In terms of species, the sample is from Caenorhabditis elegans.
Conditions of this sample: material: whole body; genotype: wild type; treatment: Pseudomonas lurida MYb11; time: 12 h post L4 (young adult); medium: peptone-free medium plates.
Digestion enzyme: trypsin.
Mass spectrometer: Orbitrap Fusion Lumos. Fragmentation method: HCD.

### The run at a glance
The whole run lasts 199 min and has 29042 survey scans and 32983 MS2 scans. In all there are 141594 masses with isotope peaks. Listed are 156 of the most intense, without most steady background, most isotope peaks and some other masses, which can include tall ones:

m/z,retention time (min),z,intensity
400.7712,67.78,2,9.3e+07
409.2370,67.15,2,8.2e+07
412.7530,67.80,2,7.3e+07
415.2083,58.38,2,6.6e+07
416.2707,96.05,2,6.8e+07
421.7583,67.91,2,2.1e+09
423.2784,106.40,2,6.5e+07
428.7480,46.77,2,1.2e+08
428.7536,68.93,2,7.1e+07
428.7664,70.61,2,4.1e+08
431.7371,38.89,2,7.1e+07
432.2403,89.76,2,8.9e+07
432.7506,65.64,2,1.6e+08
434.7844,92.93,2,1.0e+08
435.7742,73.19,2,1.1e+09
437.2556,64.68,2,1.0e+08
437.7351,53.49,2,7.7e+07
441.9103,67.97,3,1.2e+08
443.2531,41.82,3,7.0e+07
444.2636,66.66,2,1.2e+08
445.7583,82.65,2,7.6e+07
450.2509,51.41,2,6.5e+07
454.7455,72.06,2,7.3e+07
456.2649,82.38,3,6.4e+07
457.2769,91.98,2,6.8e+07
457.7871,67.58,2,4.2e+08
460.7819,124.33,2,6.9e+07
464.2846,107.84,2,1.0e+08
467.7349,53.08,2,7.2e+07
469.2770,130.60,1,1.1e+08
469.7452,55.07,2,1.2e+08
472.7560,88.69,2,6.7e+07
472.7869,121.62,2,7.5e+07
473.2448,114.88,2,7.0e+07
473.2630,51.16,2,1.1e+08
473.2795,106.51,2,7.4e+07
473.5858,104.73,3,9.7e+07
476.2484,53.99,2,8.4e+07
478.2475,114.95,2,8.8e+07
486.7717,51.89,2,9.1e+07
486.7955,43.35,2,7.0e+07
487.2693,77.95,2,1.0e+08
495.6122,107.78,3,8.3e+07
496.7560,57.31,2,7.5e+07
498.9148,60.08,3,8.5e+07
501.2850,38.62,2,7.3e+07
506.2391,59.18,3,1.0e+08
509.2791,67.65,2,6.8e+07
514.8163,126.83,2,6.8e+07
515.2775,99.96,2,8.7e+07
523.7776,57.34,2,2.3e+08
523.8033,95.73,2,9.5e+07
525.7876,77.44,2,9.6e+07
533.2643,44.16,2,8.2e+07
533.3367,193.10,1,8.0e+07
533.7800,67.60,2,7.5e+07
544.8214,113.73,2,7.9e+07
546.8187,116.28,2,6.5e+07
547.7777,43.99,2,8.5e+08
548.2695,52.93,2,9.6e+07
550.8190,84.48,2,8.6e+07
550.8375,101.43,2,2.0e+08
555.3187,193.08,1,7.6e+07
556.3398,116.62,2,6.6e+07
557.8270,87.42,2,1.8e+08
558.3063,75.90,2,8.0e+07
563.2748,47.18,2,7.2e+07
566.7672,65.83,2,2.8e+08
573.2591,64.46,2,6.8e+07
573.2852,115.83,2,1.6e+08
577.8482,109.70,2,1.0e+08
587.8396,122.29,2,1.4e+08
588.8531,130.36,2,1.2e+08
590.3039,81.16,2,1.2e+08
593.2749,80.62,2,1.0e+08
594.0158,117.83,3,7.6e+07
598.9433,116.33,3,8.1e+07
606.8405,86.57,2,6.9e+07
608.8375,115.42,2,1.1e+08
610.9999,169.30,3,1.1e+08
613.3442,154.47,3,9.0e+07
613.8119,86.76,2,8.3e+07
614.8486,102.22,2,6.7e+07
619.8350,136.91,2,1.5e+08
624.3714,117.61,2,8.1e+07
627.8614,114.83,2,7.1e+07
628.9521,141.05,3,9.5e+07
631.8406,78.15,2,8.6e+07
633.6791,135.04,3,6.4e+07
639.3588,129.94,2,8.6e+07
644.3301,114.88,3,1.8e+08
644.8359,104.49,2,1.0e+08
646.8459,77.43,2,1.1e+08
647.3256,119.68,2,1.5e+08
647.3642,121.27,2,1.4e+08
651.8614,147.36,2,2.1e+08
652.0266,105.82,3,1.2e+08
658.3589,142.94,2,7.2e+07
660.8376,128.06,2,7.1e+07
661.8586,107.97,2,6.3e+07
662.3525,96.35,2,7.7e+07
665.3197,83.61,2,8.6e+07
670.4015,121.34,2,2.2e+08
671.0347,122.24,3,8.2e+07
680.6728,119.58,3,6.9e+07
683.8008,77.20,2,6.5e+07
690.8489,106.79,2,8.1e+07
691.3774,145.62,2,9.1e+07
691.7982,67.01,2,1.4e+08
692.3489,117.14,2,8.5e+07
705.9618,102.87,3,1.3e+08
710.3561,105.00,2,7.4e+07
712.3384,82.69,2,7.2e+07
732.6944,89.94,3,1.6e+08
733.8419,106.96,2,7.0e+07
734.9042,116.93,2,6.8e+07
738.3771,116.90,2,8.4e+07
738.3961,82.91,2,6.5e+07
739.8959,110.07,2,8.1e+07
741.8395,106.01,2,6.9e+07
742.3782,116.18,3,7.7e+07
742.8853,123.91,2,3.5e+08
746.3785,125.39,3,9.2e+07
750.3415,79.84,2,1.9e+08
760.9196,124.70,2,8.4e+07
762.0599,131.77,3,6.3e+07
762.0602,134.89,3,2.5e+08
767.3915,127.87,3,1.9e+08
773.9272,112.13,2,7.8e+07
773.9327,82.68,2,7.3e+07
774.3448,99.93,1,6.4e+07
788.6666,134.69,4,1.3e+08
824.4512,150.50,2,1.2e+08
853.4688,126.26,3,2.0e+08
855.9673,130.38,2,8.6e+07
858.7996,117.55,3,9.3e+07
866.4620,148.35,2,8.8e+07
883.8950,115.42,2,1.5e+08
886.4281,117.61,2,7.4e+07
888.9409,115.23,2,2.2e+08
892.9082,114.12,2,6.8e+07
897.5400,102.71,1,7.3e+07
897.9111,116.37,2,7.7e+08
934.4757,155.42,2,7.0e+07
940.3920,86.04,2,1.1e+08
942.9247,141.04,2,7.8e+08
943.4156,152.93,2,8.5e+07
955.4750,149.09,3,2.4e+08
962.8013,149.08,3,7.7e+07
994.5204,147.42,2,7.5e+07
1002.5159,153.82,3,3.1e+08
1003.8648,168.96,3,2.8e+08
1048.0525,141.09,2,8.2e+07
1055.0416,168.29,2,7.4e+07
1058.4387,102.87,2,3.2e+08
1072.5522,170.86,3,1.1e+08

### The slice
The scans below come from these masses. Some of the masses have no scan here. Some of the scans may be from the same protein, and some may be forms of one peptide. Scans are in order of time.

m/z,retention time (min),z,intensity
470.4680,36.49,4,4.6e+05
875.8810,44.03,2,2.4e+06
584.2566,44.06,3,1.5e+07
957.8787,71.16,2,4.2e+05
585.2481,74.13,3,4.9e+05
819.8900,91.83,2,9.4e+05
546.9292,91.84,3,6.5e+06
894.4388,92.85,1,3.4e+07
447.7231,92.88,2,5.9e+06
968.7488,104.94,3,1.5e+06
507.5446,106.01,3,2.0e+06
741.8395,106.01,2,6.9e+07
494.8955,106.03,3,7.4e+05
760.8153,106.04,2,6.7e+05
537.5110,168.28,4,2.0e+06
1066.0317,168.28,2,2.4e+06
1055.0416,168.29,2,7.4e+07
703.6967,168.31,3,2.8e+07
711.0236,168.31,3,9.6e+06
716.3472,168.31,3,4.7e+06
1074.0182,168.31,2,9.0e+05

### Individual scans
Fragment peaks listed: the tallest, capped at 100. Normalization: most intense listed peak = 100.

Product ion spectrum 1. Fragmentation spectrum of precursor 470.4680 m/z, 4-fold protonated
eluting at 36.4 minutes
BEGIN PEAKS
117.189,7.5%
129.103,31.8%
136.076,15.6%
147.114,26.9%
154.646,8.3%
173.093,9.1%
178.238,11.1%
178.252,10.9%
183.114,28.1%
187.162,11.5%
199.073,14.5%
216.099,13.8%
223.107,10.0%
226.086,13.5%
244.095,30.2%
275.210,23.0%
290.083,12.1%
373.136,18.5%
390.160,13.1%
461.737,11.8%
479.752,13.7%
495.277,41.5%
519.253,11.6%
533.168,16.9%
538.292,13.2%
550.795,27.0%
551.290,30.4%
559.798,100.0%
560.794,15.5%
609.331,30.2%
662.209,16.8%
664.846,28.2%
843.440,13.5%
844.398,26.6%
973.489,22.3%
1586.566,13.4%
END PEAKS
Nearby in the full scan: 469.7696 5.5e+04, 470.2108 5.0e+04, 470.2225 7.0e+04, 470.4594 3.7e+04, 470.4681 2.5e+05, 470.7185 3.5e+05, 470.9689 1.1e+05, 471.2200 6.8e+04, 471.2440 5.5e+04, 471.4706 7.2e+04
Sequence: NEEC(+57.02)EVENDRISEKK (99%)
From: Vitellogenin-3 (vit-3, Q9N4J2) (or a close relative)
Assignments: 147.11 = y1 +K; 275.21 = y2 +K; 495.28 = y8++; 559.80 = y9++ +E; 609.33 = y10++ +V; 244.10 = b2 +NE; 373.14 = b3 +E; 533.17 = b4 +C(+57.02); 662.21 = b5 +E; 129.10 = y1-H2O; 550.80 = y9-H2O++; 664.85 = y11-H2O++; 226.09 = b2-H2O; 216.10 = a2; 290.08 = EC(+57.02) internal

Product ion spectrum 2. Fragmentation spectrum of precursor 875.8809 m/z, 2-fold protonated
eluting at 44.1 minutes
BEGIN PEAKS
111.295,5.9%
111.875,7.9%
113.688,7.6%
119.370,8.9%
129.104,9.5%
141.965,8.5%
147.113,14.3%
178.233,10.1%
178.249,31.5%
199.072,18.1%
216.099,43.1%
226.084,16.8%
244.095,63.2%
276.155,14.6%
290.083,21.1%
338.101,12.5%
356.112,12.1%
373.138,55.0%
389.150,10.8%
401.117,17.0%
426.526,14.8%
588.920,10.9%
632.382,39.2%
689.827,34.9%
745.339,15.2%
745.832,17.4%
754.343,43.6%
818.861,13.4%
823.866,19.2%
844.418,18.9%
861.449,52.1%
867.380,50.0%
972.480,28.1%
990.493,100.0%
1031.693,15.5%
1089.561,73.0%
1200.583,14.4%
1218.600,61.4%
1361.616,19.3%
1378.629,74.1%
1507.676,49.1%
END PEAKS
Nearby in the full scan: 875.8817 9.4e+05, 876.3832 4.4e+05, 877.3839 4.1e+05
Relative to scan 1, the neutral mass is about 128.10 Da lighter. Shared peaks include that scan's b2, b3 and y1.
Sequence: NEEC(+57.02)EVENDRISEK (99%)
From: Vitellogenin-3 (vit-3, Q9N4J2) (or a close relative)
Assignments: 147.11 = y1 +K; 276.16 = y2 +E; 632.38 = y5 +RIS; 861.45 = y7 +ND; 990.49 = y8 +E; 1089.56 = y9 +V; 1218.60 = y10 +E; 1378.63 = y11 +C(+57.02); 689.83 = y11++; 1507.68 = y12 +E; 754.34 = y12++; 818.86 = y13++ +E; 244.10 = b2 +NE; 373.14 = b3 +E; 129.10 = y1-H2O; 844.42 = y7-NH3; 972.48 = y8-H2O; 1200.58 = y10-H2O; 1361.62 = y11-NH3; 745.34 = y12-H2O++; 745.83 = y12-NH3++; 226.08 = b2-H2O; 356.11 = b3-NH3; 216.10 = a2; 867.38 = prec-NH3++; 290.08 = EC(+57.02) internal; 389.15 = C(+57.02)EV internal

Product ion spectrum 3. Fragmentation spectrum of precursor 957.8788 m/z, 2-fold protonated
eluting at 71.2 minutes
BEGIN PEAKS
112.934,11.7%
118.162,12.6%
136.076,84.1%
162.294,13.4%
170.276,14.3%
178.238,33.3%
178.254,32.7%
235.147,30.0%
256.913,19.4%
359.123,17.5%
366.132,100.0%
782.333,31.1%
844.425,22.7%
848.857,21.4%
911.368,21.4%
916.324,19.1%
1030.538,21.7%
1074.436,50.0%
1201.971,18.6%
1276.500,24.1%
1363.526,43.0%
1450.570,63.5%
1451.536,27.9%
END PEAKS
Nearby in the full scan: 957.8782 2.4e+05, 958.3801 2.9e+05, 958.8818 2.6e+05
Sequence: SDYVSSSDYENNYDEK (90%)
From: Vitellogenin-3 (vit-3, Q9N4J2)
Assignments: 782.33 = y6; 911.37 = y7 +E; 1074.44 = y8 +Y; 1276.50 = y10 +SD; 1363.53 = y11 +S; 1450.57 = y12 +S; 366.13 = b3 +SDY; 136.08 = imm. Y

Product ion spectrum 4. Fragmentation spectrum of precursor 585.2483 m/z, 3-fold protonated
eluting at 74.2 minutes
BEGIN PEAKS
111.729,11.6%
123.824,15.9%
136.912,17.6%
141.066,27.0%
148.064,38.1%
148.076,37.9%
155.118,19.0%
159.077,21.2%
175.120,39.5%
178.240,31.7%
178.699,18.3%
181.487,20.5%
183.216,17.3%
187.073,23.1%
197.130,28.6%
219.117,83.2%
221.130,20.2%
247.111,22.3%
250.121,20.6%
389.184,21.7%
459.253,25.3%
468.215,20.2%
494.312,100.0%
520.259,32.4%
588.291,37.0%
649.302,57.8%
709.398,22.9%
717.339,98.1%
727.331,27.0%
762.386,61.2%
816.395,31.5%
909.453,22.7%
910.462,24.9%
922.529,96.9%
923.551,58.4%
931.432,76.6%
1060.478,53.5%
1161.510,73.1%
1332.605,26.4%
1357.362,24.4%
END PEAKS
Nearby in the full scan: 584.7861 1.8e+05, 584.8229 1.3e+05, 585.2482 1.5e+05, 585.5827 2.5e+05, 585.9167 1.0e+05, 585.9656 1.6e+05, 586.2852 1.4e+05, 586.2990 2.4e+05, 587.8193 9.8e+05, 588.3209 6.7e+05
Sequence: ADNYETEDVEEFHR (99%)
From: Vitellogenin-3 (vit-3, Q9N4J2) (or a close relative)
Assignments: 175.12 = y1 +R; 459.25 = y3 +FH; 588.29 = y4 +E; 717.34 = y5 +E; 816.40 = y6 +V; 931.43 = y7 +D; 1060.48 = y8 +E; 1161.51 = y9 +T; 727.33 = y11++ +YE; 187.07 = b2 +AD; 148.08 = y2-NH3++; 159.08 = a2

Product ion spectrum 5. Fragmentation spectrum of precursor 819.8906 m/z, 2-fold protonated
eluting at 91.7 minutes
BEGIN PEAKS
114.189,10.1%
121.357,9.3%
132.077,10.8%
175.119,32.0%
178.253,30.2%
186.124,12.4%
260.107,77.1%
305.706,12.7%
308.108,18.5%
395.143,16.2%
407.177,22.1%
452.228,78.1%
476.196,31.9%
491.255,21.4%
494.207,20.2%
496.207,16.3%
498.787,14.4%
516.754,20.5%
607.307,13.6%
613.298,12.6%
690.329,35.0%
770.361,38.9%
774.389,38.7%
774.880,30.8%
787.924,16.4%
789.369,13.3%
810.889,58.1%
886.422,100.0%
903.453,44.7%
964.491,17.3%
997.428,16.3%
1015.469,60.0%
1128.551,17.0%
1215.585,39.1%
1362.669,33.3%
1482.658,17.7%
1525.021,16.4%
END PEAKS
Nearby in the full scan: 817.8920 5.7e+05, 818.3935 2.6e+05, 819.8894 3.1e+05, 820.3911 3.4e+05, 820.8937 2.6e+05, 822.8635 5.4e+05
Sequence: VC(+57.02)FSIEPVSEC(+57.02)RR (99%)
From: Vitellogenin-3 (vit-3, Q9N4J2) (or a close relative)
Assignments: 175.12 = y1 +R; 491.26 = y3 +C(+57.02)R; 903.45 = y7; 452.23 = y7++; 516.75 = y8++ +E; 770.36 = y12++; 260.11 = b2 +VC(+57.02); 407.18 = b3 +F; 494.21 = b4 +S; 789.37 = y6-NH3; 886.42 = y7-NH3; 1015.47 = y8-NH3; 1128.55 = y9-NH3; 1215.59 = y10-NH3; 1362.67 = y11-NH3; 476.20 = b4-H2O; 810.89 = prec-H2O++; 308.11 = C(+57.02)F internal; 395.14 = C(+57.02)FS internal

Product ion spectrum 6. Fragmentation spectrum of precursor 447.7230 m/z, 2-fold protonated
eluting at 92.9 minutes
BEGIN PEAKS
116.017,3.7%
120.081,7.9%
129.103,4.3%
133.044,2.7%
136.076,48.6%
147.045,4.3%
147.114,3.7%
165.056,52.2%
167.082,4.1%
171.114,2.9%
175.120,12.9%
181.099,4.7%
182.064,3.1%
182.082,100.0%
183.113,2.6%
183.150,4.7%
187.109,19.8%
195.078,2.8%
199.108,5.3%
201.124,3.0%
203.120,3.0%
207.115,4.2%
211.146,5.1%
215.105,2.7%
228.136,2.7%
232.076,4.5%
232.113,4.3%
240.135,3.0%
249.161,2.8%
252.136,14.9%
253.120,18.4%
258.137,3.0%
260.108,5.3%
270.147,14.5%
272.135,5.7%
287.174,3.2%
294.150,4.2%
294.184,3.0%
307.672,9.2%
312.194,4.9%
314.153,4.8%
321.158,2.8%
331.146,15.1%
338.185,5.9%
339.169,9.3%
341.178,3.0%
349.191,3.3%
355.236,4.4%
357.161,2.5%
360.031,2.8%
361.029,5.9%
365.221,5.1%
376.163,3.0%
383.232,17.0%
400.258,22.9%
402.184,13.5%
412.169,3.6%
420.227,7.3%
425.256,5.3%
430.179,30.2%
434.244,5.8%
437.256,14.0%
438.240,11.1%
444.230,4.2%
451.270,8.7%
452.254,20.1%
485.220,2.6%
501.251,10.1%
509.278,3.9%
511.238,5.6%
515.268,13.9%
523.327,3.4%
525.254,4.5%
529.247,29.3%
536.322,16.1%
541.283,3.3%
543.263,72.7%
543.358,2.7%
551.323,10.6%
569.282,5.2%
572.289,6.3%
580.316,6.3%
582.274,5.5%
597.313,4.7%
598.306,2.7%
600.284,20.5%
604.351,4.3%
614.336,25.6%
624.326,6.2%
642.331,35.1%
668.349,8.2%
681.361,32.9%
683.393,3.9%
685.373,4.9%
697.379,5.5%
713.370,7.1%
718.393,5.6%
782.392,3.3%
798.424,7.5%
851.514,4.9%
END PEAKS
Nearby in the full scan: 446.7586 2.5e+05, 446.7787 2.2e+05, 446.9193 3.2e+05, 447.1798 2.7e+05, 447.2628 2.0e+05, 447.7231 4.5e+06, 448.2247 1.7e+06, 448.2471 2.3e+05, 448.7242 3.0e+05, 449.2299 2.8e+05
Sequence: IPTAC(+57.02)VAY (98%)
From: Vitellogenin-3 (vit-3, Q9N4J2) (or a close relative)
Assignments: 182.08 = y1 +Y; 253.12 = y2 +A; 211.15 = b2 +IP; 312.19 = b3 +T; 383.23 = b4 +A; 543.26 = b5 +C(+57.02); 642.33 = b6 +V; 713.37 = b7 +A; 294.18 = b3-H2O; 365.22 = b4-H2O; 525.25 = b5-H2O; 624.33 = b6-H2O; 183.15 = a2; 355.24 = a4; 515.27 = a5; 614.34 = a6; 685.37 = a7; 252.14 = PTA-H2O internal; 270.15 = PTA internal; 331.15 = AC(+57.02)V internal; 402.18 = AC(+57.02)VA internal; 430.18 = PTAC(+57.02) internal; 529.25 = PTAC(+57.02)V internal; 600.28 = PTAC(+57.02)VA internal; 133.04 = imm. C(cam); 136.08 = imm. Y

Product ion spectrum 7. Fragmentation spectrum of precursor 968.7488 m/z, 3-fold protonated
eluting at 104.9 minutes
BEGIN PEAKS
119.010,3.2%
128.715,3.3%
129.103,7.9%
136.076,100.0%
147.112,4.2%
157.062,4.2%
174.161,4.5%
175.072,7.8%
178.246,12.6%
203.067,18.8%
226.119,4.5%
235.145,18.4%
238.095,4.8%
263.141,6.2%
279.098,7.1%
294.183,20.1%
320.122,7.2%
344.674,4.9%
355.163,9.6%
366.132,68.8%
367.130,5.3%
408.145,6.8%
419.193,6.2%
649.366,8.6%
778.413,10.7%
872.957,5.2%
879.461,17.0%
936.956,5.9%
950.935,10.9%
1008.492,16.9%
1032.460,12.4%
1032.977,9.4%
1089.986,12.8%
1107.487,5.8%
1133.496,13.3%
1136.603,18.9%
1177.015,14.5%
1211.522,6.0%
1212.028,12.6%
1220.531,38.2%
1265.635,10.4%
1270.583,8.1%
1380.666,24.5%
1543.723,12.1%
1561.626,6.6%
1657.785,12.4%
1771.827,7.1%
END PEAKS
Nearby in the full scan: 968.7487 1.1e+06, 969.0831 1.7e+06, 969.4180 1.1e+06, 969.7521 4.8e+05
Sequence: SDYVSSSDYENNYDEKETENQLFK (99%)
From: Vitellogenin-3 (vit-3, Q9N4J2)
Assignments: 147.11 = y1 +K; 294.18 = y2 +F; 649.37 = y5 +NQL; 778.41 = y6 +E; 879.46 = y7 +T; 1008.49 = y8 +E; 1136.60 = y9 +K; 1265.64 = y10 +E; 1380.67 = y11 +D; 1543.72 = y12 +Y; 1657.79 = y13 +N; 1771.83 = y14 +N; 950.94 = y15++ +E; 1032.46 = y16++ +Y; 1089.99 = y17++ +D; 1133.50 = y18++ +S; 1177.02 = y19++ +S; 1220.53 = y20++ +S; 203.07 = b2 +SD; 366.13 = b3 +Y; 129.10 = y1-H2O; 1211.52 = y20-H2O++; 1212.03 = y20-NH3++; 175.07 = a2; 235.15 = YV-CO internal; 263.14 = YV internal; 279.10 = DY internal; 408.15 = DYE internal; 136.08 = imm. Y

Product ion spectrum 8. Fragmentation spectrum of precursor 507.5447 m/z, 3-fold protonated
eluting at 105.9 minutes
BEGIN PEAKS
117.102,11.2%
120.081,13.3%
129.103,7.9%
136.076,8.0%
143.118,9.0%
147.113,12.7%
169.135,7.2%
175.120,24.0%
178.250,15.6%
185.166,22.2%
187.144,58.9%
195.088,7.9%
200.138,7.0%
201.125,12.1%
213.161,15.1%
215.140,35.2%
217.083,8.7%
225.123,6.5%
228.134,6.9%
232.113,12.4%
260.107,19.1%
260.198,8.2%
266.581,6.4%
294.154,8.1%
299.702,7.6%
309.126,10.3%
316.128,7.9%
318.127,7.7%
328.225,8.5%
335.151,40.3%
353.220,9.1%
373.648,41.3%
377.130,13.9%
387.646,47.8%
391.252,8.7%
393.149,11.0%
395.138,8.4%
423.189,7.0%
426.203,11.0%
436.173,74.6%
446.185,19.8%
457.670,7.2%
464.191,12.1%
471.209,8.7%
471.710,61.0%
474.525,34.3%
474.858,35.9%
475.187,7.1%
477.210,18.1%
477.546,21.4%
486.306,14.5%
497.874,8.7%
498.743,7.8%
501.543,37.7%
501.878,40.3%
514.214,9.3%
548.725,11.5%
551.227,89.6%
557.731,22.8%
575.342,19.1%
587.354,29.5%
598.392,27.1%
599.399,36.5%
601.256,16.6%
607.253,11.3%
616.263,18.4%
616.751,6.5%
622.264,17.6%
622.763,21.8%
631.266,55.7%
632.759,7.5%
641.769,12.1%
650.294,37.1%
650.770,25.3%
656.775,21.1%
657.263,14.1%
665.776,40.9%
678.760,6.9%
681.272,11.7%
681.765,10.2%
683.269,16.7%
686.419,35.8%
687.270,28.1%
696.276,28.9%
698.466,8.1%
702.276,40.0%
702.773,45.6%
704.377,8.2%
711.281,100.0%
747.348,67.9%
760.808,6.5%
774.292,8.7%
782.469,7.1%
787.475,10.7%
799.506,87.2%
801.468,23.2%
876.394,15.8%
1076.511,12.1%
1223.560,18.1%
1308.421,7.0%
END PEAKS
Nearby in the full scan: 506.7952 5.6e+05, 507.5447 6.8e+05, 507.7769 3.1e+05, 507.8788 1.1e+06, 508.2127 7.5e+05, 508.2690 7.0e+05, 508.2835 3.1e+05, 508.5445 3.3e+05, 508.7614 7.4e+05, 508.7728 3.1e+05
Compared with scan 5, this peptide measures about 118.15 Da lighter. The peaks in common include scan 5's b2 and y1. Shifted by that mass, divided by the ion's charge: that scan's y8++ to 457.67 (y7++ here), y12++ to 711.28 (y11++ here).
Sequence: VC(+57.02)FSIEPVSEC(+57.02)R + a calcium ion in place of two protons (+37.947 Da) (site open) (90%)
From: Vitellogenin-3 (vit-3, Q9N4J2) (or a close relative)
Assignments: 175.12 = y1 +R; 335.15 = y2 +C(+57.02); 464.19 = y3 +E; 551.23 = y4 +S; 650.29 = y5 +V; 747.35 = y6 +P; 457.67 = y7++ +E(+37.95); 514.21 = y8++ +I; 557.73 = y9++ +S; 631.27 = y10++ +F; 711.28 = y11++ +C(+57.02); 474.53 = y11+++; 260.11 = b2 +VC(+57.02); 318.13 = y2-NH3; 446.19 = y3-H2O; 548.73 = y9-H2O++; 622.26 = y10-H2O++; 702.28 = y11-H2O++; 702.77 = y11-NH3++; 232.11 = a2; 501.54 = prec-H2O+++; 377.13 = C(+57.02)FS-H2O internal; 395.14 = C(+57.02)FS internal; 120.08 = imm. F; 474.86 = y11+++ iso1; 501.88 = prec-H2O+++ iso1; 622.76 = y10-H2O++ iso1

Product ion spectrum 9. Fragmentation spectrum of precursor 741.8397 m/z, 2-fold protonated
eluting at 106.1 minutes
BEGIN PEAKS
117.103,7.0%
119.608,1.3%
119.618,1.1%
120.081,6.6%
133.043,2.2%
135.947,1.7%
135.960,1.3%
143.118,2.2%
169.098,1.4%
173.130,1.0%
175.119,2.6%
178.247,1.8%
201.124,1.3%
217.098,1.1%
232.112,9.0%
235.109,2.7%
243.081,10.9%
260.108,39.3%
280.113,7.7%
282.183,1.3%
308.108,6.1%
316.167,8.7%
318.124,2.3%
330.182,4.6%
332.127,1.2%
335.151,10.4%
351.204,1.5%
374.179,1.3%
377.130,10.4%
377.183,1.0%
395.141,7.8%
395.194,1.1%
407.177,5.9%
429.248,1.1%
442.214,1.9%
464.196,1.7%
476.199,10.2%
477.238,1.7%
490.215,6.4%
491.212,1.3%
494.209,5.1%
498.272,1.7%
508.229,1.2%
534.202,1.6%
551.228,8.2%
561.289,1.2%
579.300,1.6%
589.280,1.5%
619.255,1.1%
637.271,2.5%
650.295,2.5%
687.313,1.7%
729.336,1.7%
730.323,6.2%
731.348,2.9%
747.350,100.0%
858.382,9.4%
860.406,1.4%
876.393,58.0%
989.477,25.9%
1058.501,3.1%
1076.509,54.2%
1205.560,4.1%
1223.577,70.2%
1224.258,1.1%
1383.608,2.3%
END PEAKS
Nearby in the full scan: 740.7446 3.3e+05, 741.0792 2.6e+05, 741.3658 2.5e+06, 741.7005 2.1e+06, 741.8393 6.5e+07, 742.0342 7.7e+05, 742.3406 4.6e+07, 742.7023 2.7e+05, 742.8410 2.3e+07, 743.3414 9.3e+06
Against scan 8, this peptide measures about 37.95 Da lighter. Shared peaks include that scan's b2, y1, y2, y3, y4, y5 and y6.
Sequence: VC(+57.02)FSIEPVSEC(+57.02)R (99%)
From: Vitellogenin-3 (vit-3, Q9N4J2) (or a close relative)
Assignments: 175.12 = y1 +R; 335.15 = y2 +C(+57.02); 464.20 = y3 +E; 551.23 = y4 +S; 650.30 = y5 +V; 747.35 = y6 +P; 374.18 = y6++; 876.39 = y7 +E; 989.48 = y8 +I; 1076.51 = y9 +S; 1223.58 = y10 +F; 1383.61 = y11 +C(+57.02); 260.11 = b2 +VC(+57.02); 407.18 = b3 +F; 494.21 = b4 +S; 318.12 = y2-NH3; 534.20 = y4-NH3; 729.34 = y6-H2O; 730.32 = y6-NH3; 858.38 = y7-H2O; 1058.50 = y9-H2O; 1205.56 = y10-H2O; 476.20 = b4-H2O; 589.28 = b5-H2O; 232.11 = a2; 173.13 = SI-CO internal; 201.12 = SI internal; 217.10 = FS-H2O internal; 235.11 = FS internal; 280.11 = C(+57.02)F-CO internal; 308.11 = C(+57.02)F internal; 377.13 = C(+57.02)FS-H2O internal; 395.14 = C(+57.02)FS internal; 477.24 = FSIE internal; 508.23 = C(+57.02)FSI internal; 120.08 = imm. F; 133.04 = imm. C(cam)

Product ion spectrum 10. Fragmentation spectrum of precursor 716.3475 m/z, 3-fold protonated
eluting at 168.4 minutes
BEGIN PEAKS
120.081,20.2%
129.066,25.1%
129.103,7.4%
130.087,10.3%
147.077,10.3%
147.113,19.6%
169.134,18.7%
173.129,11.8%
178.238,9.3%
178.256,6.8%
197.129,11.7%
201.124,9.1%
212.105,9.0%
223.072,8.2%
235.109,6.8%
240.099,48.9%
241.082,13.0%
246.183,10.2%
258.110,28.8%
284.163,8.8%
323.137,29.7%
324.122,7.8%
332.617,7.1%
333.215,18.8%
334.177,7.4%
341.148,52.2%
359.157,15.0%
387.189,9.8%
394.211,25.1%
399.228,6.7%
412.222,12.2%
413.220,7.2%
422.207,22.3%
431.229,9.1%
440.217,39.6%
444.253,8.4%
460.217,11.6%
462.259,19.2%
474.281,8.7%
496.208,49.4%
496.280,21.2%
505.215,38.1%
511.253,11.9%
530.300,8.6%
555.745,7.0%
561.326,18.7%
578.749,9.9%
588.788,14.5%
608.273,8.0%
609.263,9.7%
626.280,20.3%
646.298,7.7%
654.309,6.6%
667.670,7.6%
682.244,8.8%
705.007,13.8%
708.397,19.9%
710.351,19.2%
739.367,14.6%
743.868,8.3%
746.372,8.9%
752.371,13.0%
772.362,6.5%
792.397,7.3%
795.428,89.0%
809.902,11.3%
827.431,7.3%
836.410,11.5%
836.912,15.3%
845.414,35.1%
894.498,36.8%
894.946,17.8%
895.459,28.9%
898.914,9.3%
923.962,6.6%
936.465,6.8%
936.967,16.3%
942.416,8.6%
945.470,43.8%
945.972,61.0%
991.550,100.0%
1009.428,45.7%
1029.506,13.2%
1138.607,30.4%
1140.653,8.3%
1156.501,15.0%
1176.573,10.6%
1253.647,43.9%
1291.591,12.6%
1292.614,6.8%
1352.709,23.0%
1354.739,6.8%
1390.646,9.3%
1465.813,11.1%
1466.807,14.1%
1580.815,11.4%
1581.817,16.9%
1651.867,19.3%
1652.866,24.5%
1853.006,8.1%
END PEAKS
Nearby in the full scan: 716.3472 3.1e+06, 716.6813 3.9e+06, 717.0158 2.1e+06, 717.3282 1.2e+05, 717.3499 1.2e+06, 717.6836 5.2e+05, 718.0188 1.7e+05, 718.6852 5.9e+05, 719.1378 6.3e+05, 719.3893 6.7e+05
Sequence: EQTVADLVDFPVSFVESVK and a potassium ion in place of a proton (+37.956 Da), position not fixed by the fragments (90%)
From: Vitellogenin-3 (vit-3, Q9N4J2) (or a close relative)
Assignments: 147.11 = y1 +K; 246.18 = y2 +V; 333.22 = y3 +S; 462.26 = y4 +E; 561.33 = y5 +V; 708.40 = y6 +F; 795.43 = y7 +S; 894.50 = y8 +V; 991.55 = y9 +P; 496.28 = y9++; 1253.65 = y11 +DF; 1352.71 = y12 +V; 1465.81 = y13 +L; 809.90 = y14++ +D(+37.96); 845.41 = y15++ +A; 894.95 = y16++ +V; 945.47 = y17++ +T; 258.11 = b2 +EQ; 359.16 = b3 +T; 682.24 = b6 +VAD(+37.96); 1009.43 = b9 +LVD; 1156.50 = b10 +F; 129.10 = y1-H2O; 130.09 = y1-NH3; 836.41 = y15-H2O++; 936.47 = y17-H2O++; 936.97 = y17-NH3++; 240.10 = b2-H2O; 241.08 = b2-NH3; 341.15 = b3-H2O; 440.22 = b4-H2O; 511.25 = b5-H2O; 710.35 = prec-H2O+++; 169.13 = PV-CO internal; 173.13 = TV-CO internal; 197.13 = PV internal; 201.12 = TV internal; 235.11 = SF internal; 284.16 = PVS internal; 334.18 = VSF internal; 431.23 = FPVS internal; 530.30 = PVSFV internal; 120.08 = imm. F; 836.91 = y15-H2O++ iso1; 945.97 = y17++ iso1; 1466.81 = y13 iso1

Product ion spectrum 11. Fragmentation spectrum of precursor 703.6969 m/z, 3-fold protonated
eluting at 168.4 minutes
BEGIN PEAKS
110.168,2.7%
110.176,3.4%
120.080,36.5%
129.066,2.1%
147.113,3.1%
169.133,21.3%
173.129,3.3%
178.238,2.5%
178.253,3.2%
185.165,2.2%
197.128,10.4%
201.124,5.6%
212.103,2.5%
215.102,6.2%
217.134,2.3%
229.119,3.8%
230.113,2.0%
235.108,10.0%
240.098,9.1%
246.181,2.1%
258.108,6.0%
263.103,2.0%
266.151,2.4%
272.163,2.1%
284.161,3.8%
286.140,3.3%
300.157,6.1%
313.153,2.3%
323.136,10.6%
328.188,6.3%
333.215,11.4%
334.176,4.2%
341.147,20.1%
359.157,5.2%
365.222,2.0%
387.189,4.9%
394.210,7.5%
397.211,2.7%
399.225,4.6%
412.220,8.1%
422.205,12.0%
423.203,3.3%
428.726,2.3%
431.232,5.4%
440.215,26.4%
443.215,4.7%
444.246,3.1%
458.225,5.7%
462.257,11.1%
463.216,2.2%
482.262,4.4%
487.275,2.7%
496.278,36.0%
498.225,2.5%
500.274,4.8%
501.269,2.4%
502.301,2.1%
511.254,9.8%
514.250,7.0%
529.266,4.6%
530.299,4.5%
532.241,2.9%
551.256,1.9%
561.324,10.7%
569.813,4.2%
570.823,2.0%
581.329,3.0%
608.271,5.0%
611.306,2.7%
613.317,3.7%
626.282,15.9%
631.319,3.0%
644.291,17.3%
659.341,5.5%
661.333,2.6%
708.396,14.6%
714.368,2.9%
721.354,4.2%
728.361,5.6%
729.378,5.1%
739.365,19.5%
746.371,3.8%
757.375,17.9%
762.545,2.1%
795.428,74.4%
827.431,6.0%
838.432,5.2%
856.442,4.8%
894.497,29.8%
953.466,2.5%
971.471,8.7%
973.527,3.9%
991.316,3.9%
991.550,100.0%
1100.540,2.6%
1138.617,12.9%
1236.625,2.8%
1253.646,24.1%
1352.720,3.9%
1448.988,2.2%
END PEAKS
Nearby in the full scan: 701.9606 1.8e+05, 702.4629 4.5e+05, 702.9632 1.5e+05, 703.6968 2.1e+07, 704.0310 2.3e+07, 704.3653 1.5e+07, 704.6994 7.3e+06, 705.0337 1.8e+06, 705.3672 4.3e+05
Against scan 10, the neutral mass is about 37.95 Da lighter. The peaks in common include scan 10's y5, y6, y7, y8, y9, y9++, y11 and y12. Moved by the same mass: scan 10's b6 to 644.29, b9 to 971.47.
Sequence: EQTVADLVDFPVSFVESVK (99%)
From: Vitellogenin-3 (vit-3, Q9N4J2) (or a close relative)
Assignments: 147.11 = y1 +K; 246.18 = y2 +V; 333.22 = y3 +S; 462.26 = y4 +E; 561.32 = y5 +V; 708.40 = y6 +F; 795.43 = y7 +S; 894.50 = y8 +V; 991.55 = y9 +P; 496.28 = y9++; 1138.62 = y10 +F; 569.81 = y10++; 1253.65 = y11 +D; 1352.72 = y12 +V; 258.11 = b2 +EQ; 359.16 = b3 +T; 458.23 = b4 +V; 529.27 = b5 +A; 644.29 = b6 +D; 757.38 = b7 +L; 856.44 = b8 +V; 971.47 = b9 +D; 444.25 = y4-H2O; 272.16 = y5-H2O++; 487.28 = y9-H2O++; 1236.63 = y11-NH3; 240.10 = b2-H2O; 341.15 = b3-H2O; 440.22 = b4-H2O; 511.25 = b5-H2O; 626.28 = b6-H2O; 739.37 = b7-H2O; 838.43 = b8-H2O; 953.47 = b9-H2O; 230.11 = a2; 501.27 = a5; 729.38 = a7; 169.13 = PV-CO internal; 173.13 = TV-CO internal; 197.13 = PV internal; 201.12 = TV internal; 215.10 = VD internal; 229.12 = DL internal; 235.11 = SF internal; 263.10 = DF internal; 266.15 = PVS-H2O internal; 284.16 = PVS internal; 286.14 = VAD internal; 300.16 = ADL internal; 328.19 = DLV internal; 334.18 = VSF internal; 387.19 = TVAD internal; 399.23 = VADL internal; 431.23 = FPVS internal; 443.22 = DLVD internal; 530.30 = PVSFV internal; 659.34 = PVSFVE internal; 120.08 = imm. F

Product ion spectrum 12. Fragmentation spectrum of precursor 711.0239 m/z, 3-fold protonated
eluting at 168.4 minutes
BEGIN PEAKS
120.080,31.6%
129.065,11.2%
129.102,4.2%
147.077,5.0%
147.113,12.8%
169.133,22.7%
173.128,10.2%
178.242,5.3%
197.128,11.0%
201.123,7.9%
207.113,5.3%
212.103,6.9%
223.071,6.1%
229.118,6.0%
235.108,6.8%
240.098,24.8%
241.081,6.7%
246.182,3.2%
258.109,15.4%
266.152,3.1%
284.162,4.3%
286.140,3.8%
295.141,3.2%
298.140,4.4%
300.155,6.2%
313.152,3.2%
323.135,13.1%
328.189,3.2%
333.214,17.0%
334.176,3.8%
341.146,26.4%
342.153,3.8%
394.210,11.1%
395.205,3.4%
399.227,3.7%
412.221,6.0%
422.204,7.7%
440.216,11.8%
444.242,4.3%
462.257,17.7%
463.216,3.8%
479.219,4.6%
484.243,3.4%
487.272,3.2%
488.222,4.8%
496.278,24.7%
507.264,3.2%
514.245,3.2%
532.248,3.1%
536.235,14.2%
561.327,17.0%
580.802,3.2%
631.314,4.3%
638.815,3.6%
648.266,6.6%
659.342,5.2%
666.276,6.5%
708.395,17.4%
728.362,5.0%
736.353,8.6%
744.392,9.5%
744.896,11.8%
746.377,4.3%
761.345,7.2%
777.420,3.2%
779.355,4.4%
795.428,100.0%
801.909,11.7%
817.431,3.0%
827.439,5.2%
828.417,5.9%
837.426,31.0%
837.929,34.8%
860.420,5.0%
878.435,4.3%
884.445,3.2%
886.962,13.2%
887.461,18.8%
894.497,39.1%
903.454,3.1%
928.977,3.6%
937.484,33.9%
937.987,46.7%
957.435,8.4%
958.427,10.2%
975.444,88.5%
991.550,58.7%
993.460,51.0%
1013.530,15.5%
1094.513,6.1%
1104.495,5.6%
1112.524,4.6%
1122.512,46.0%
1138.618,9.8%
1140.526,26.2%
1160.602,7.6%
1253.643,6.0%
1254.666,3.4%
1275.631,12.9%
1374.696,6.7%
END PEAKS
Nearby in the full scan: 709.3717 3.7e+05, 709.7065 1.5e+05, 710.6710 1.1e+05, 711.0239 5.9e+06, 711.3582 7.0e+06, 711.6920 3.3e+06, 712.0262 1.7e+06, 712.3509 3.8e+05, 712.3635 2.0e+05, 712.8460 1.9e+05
Against scan 11, this peptide measures about 21.98 Da heavier. Shared peaks include scan 11's y4, y5, y6, y7, y8, y9, y9++ and y10. Moved by the same mass: scan 11's b9 to 993.46, y11 to 1275.63, y12 to 1374.70.
Sequence: EQTVADLVDFPVSFVESVK + a sodium ion in place of a proton (+21.982 Da) (site open) (90%)
From: Vitellogenin-3 (vit-3, Q9N4J2) (or a close relative)
Assignments: 147.11 = y1 +K; 246.18 = y2 +V; 333.21 = y3 +S; 462.26 = y4 +E; 561.33 = y5 +V; 708.40 = y6 +F; 795.43 = y7 +S; 894.50 = y8 +V; 991.55 = y9 +P; 496.28 = y9++; 1138.62 = y10 +F; 1275.63 = y11 +D(+21.98); 1374.70 = y12 +V; 744.39 = y13++ +L; 801.91 = y14++ +D; 837.43 = y15++ +A; 886.96 = y16++ +V; 937.48 = y17++ +T; 258.11 = b2 +EQ; 993.46 = b9; 1140.53 = b10 +F; 129.10 = y1-H2O; 444.24 = y4-H2O; 777.42 = y7-H2O; 487.27 = y9-H2O++; 828.42 = y15-H2O++; 928.98 = y17-NH3++; 240.10 = b2-H2O; 241.08 = b2-NH3; 341.15 = b3-H2O; 440.22 = b4-H2O; 975.44 = b9-H2O; 1122.51 = b10-H2O; 1112.52 = a10; 169.13 = PV-CO internal; 173.13 = TV-CO internal; 197.13 = PV internal; 201.12 = TV internal; 207.11 = SF-CO internal; 229.12 = DL internal; 235.11 = SF internal; 266.15 = PVS-H2O internal; 284.16 = PVS internal; 286.14 = VAD internal; 300.16 = ADL internal; 328.19 = DLV internal; 334.18 = VSF internal; 399.23 = VADL internal; 659.34 = PVSFVE internal; 120.08 = imm. F; 744.90 = y13++ iso1; 837.93 = y15++ iso1; 887.46 = y16++ iso1; 937.99 = y17++ iso1

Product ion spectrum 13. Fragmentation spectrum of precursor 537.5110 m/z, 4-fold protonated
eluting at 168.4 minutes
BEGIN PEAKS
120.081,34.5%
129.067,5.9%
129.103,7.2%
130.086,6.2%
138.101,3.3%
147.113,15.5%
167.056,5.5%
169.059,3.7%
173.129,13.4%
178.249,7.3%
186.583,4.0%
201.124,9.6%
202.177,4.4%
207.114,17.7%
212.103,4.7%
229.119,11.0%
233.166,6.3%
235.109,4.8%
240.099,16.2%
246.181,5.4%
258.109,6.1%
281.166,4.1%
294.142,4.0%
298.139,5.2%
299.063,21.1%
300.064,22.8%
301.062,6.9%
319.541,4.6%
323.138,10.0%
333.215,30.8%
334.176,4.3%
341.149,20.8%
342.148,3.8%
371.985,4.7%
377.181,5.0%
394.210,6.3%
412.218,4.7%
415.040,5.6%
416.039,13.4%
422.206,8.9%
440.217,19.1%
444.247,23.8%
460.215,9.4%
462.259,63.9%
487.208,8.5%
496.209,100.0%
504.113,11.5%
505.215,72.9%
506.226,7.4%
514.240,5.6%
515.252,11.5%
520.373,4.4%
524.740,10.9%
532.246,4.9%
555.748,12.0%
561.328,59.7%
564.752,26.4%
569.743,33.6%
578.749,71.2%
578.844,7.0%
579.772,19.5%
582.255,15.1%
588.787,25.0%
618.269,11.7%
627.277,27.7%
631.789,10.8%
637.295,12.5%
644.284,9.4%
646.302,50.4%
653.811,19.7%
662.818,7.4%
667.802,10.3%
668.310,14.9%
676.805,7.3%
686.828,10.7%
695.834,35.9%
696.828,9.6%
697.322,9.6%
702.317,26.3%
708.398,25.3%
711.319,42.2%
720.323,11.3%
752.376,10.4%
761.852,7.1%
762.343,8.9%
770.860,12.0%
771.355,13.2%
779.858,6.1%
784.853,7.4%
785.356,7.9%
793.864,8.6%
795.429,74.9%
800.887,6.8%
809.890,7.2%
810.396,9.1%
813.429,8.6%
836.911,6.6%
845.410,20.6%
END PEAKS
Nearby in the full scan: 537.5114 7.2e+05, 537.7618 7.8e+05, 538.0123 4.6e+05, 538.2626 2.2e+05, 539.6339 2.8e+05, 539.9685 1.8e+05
Sequence: not identified

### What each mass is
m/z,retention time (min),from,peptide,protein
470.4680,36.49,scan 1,NEEC(+57.02)EVENDRISEKK,vit-3 (or a close relative)
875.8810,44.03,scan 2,NEEC(+57.02)EVENDRISEK,vit-3 (or a close relative)
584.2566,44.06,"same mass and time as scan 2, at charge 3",NEEC(+57.02)EVENDRISEK,vit-3 (or a close relative)
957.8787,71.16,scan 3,SDYVSSSDYENNYDEK,vit-3
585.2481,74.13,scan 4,ADNYETEDVEEFHR,vit-3 (or a close relative)
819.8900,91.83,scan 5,VC(+57.02)FSIEPVSEC(+57.02)RR,vit-3 (or a close relative)
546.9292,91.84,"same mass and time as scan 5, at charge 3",VC(+57.02)FSIEPVSEC(+57.02)RR,vit-3 (or a close relative)
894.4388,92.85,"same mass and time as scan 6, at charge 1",IPTAC(+57.02)VAY,vit-3 (or a close relative)
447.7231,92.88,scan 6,IPTAC(+57.02)VAY,vit-3 (or a close relative)
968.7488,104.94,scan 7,SDYVSSSDYENNYDEKETENQLFK,vit-3
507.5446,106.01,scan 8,"VC(+57.02)FSIEPVSEC(+57.02)R plus a calcium ion in place of two protons (+37.947 Da), site not determined",vit-3 (or a close relative)
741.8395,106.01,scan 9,VC(+57.02)FSIEPVSEC(+57.02)R,vit-3 (or a close relative)
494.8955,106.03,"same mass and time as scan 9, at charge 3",VC(+57.02)FSIEPVSEC(+57.02)R,vit-3 (or a close relative)
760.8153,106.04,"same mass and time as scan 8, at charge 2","VC(+57.02)FSIEPVSEC(+57.02)R plus a calcium ion in place of two protons (+37.947 Da), site not determined",vit-3 (or a close relative)
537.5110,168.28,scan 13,unknown,-
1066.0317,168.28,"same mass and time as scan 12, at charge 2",EQTVADLVDFPVSFVESVK + a sodium ion in place of a proton (+21.982 Da) (site open),vit-3 (or a close relative)
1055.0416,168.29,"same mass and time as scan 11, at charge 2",EQTVADLVDFPVSFVESVK,vit-3 (or a close relative)
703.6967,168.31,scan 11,EQTVADLVDFPVSFVESVK,vit-3 (or a close relative)
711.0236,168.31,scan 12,"EQTVADLVDFPVSFVESVK, carrying a sodium ion in place of a proton (+21.982 Da) at an undetermined site",vit-3 (or a close relative)
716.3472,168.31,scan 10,"EQTVADLVDFPVSFVESVK, carrying a potassium ion in place of a proton (+37.956 Da) at an undetermined site",vit-3 (or a close relative)
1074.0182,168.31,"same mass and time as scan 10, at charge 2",EQTVADLVDFPVSFVESVK with a potassium ion in place of a proton (+37.956 Da) (unlocalised),vit-3 (or a close relative)

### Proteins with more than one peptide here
- Scans 1, 2, 3, 4, 5, 6, 7, 8, 9, 10, 11 and 12: 9 peptides of Vitellogenin-3 (vit-3, Q9N4J2). These scans cover residues 1452-1465, 1471-1485, 1498-1521, 1532-1544 and 1577-1603 of its 1603 residues. 7 of the peptides could also come from a close relative.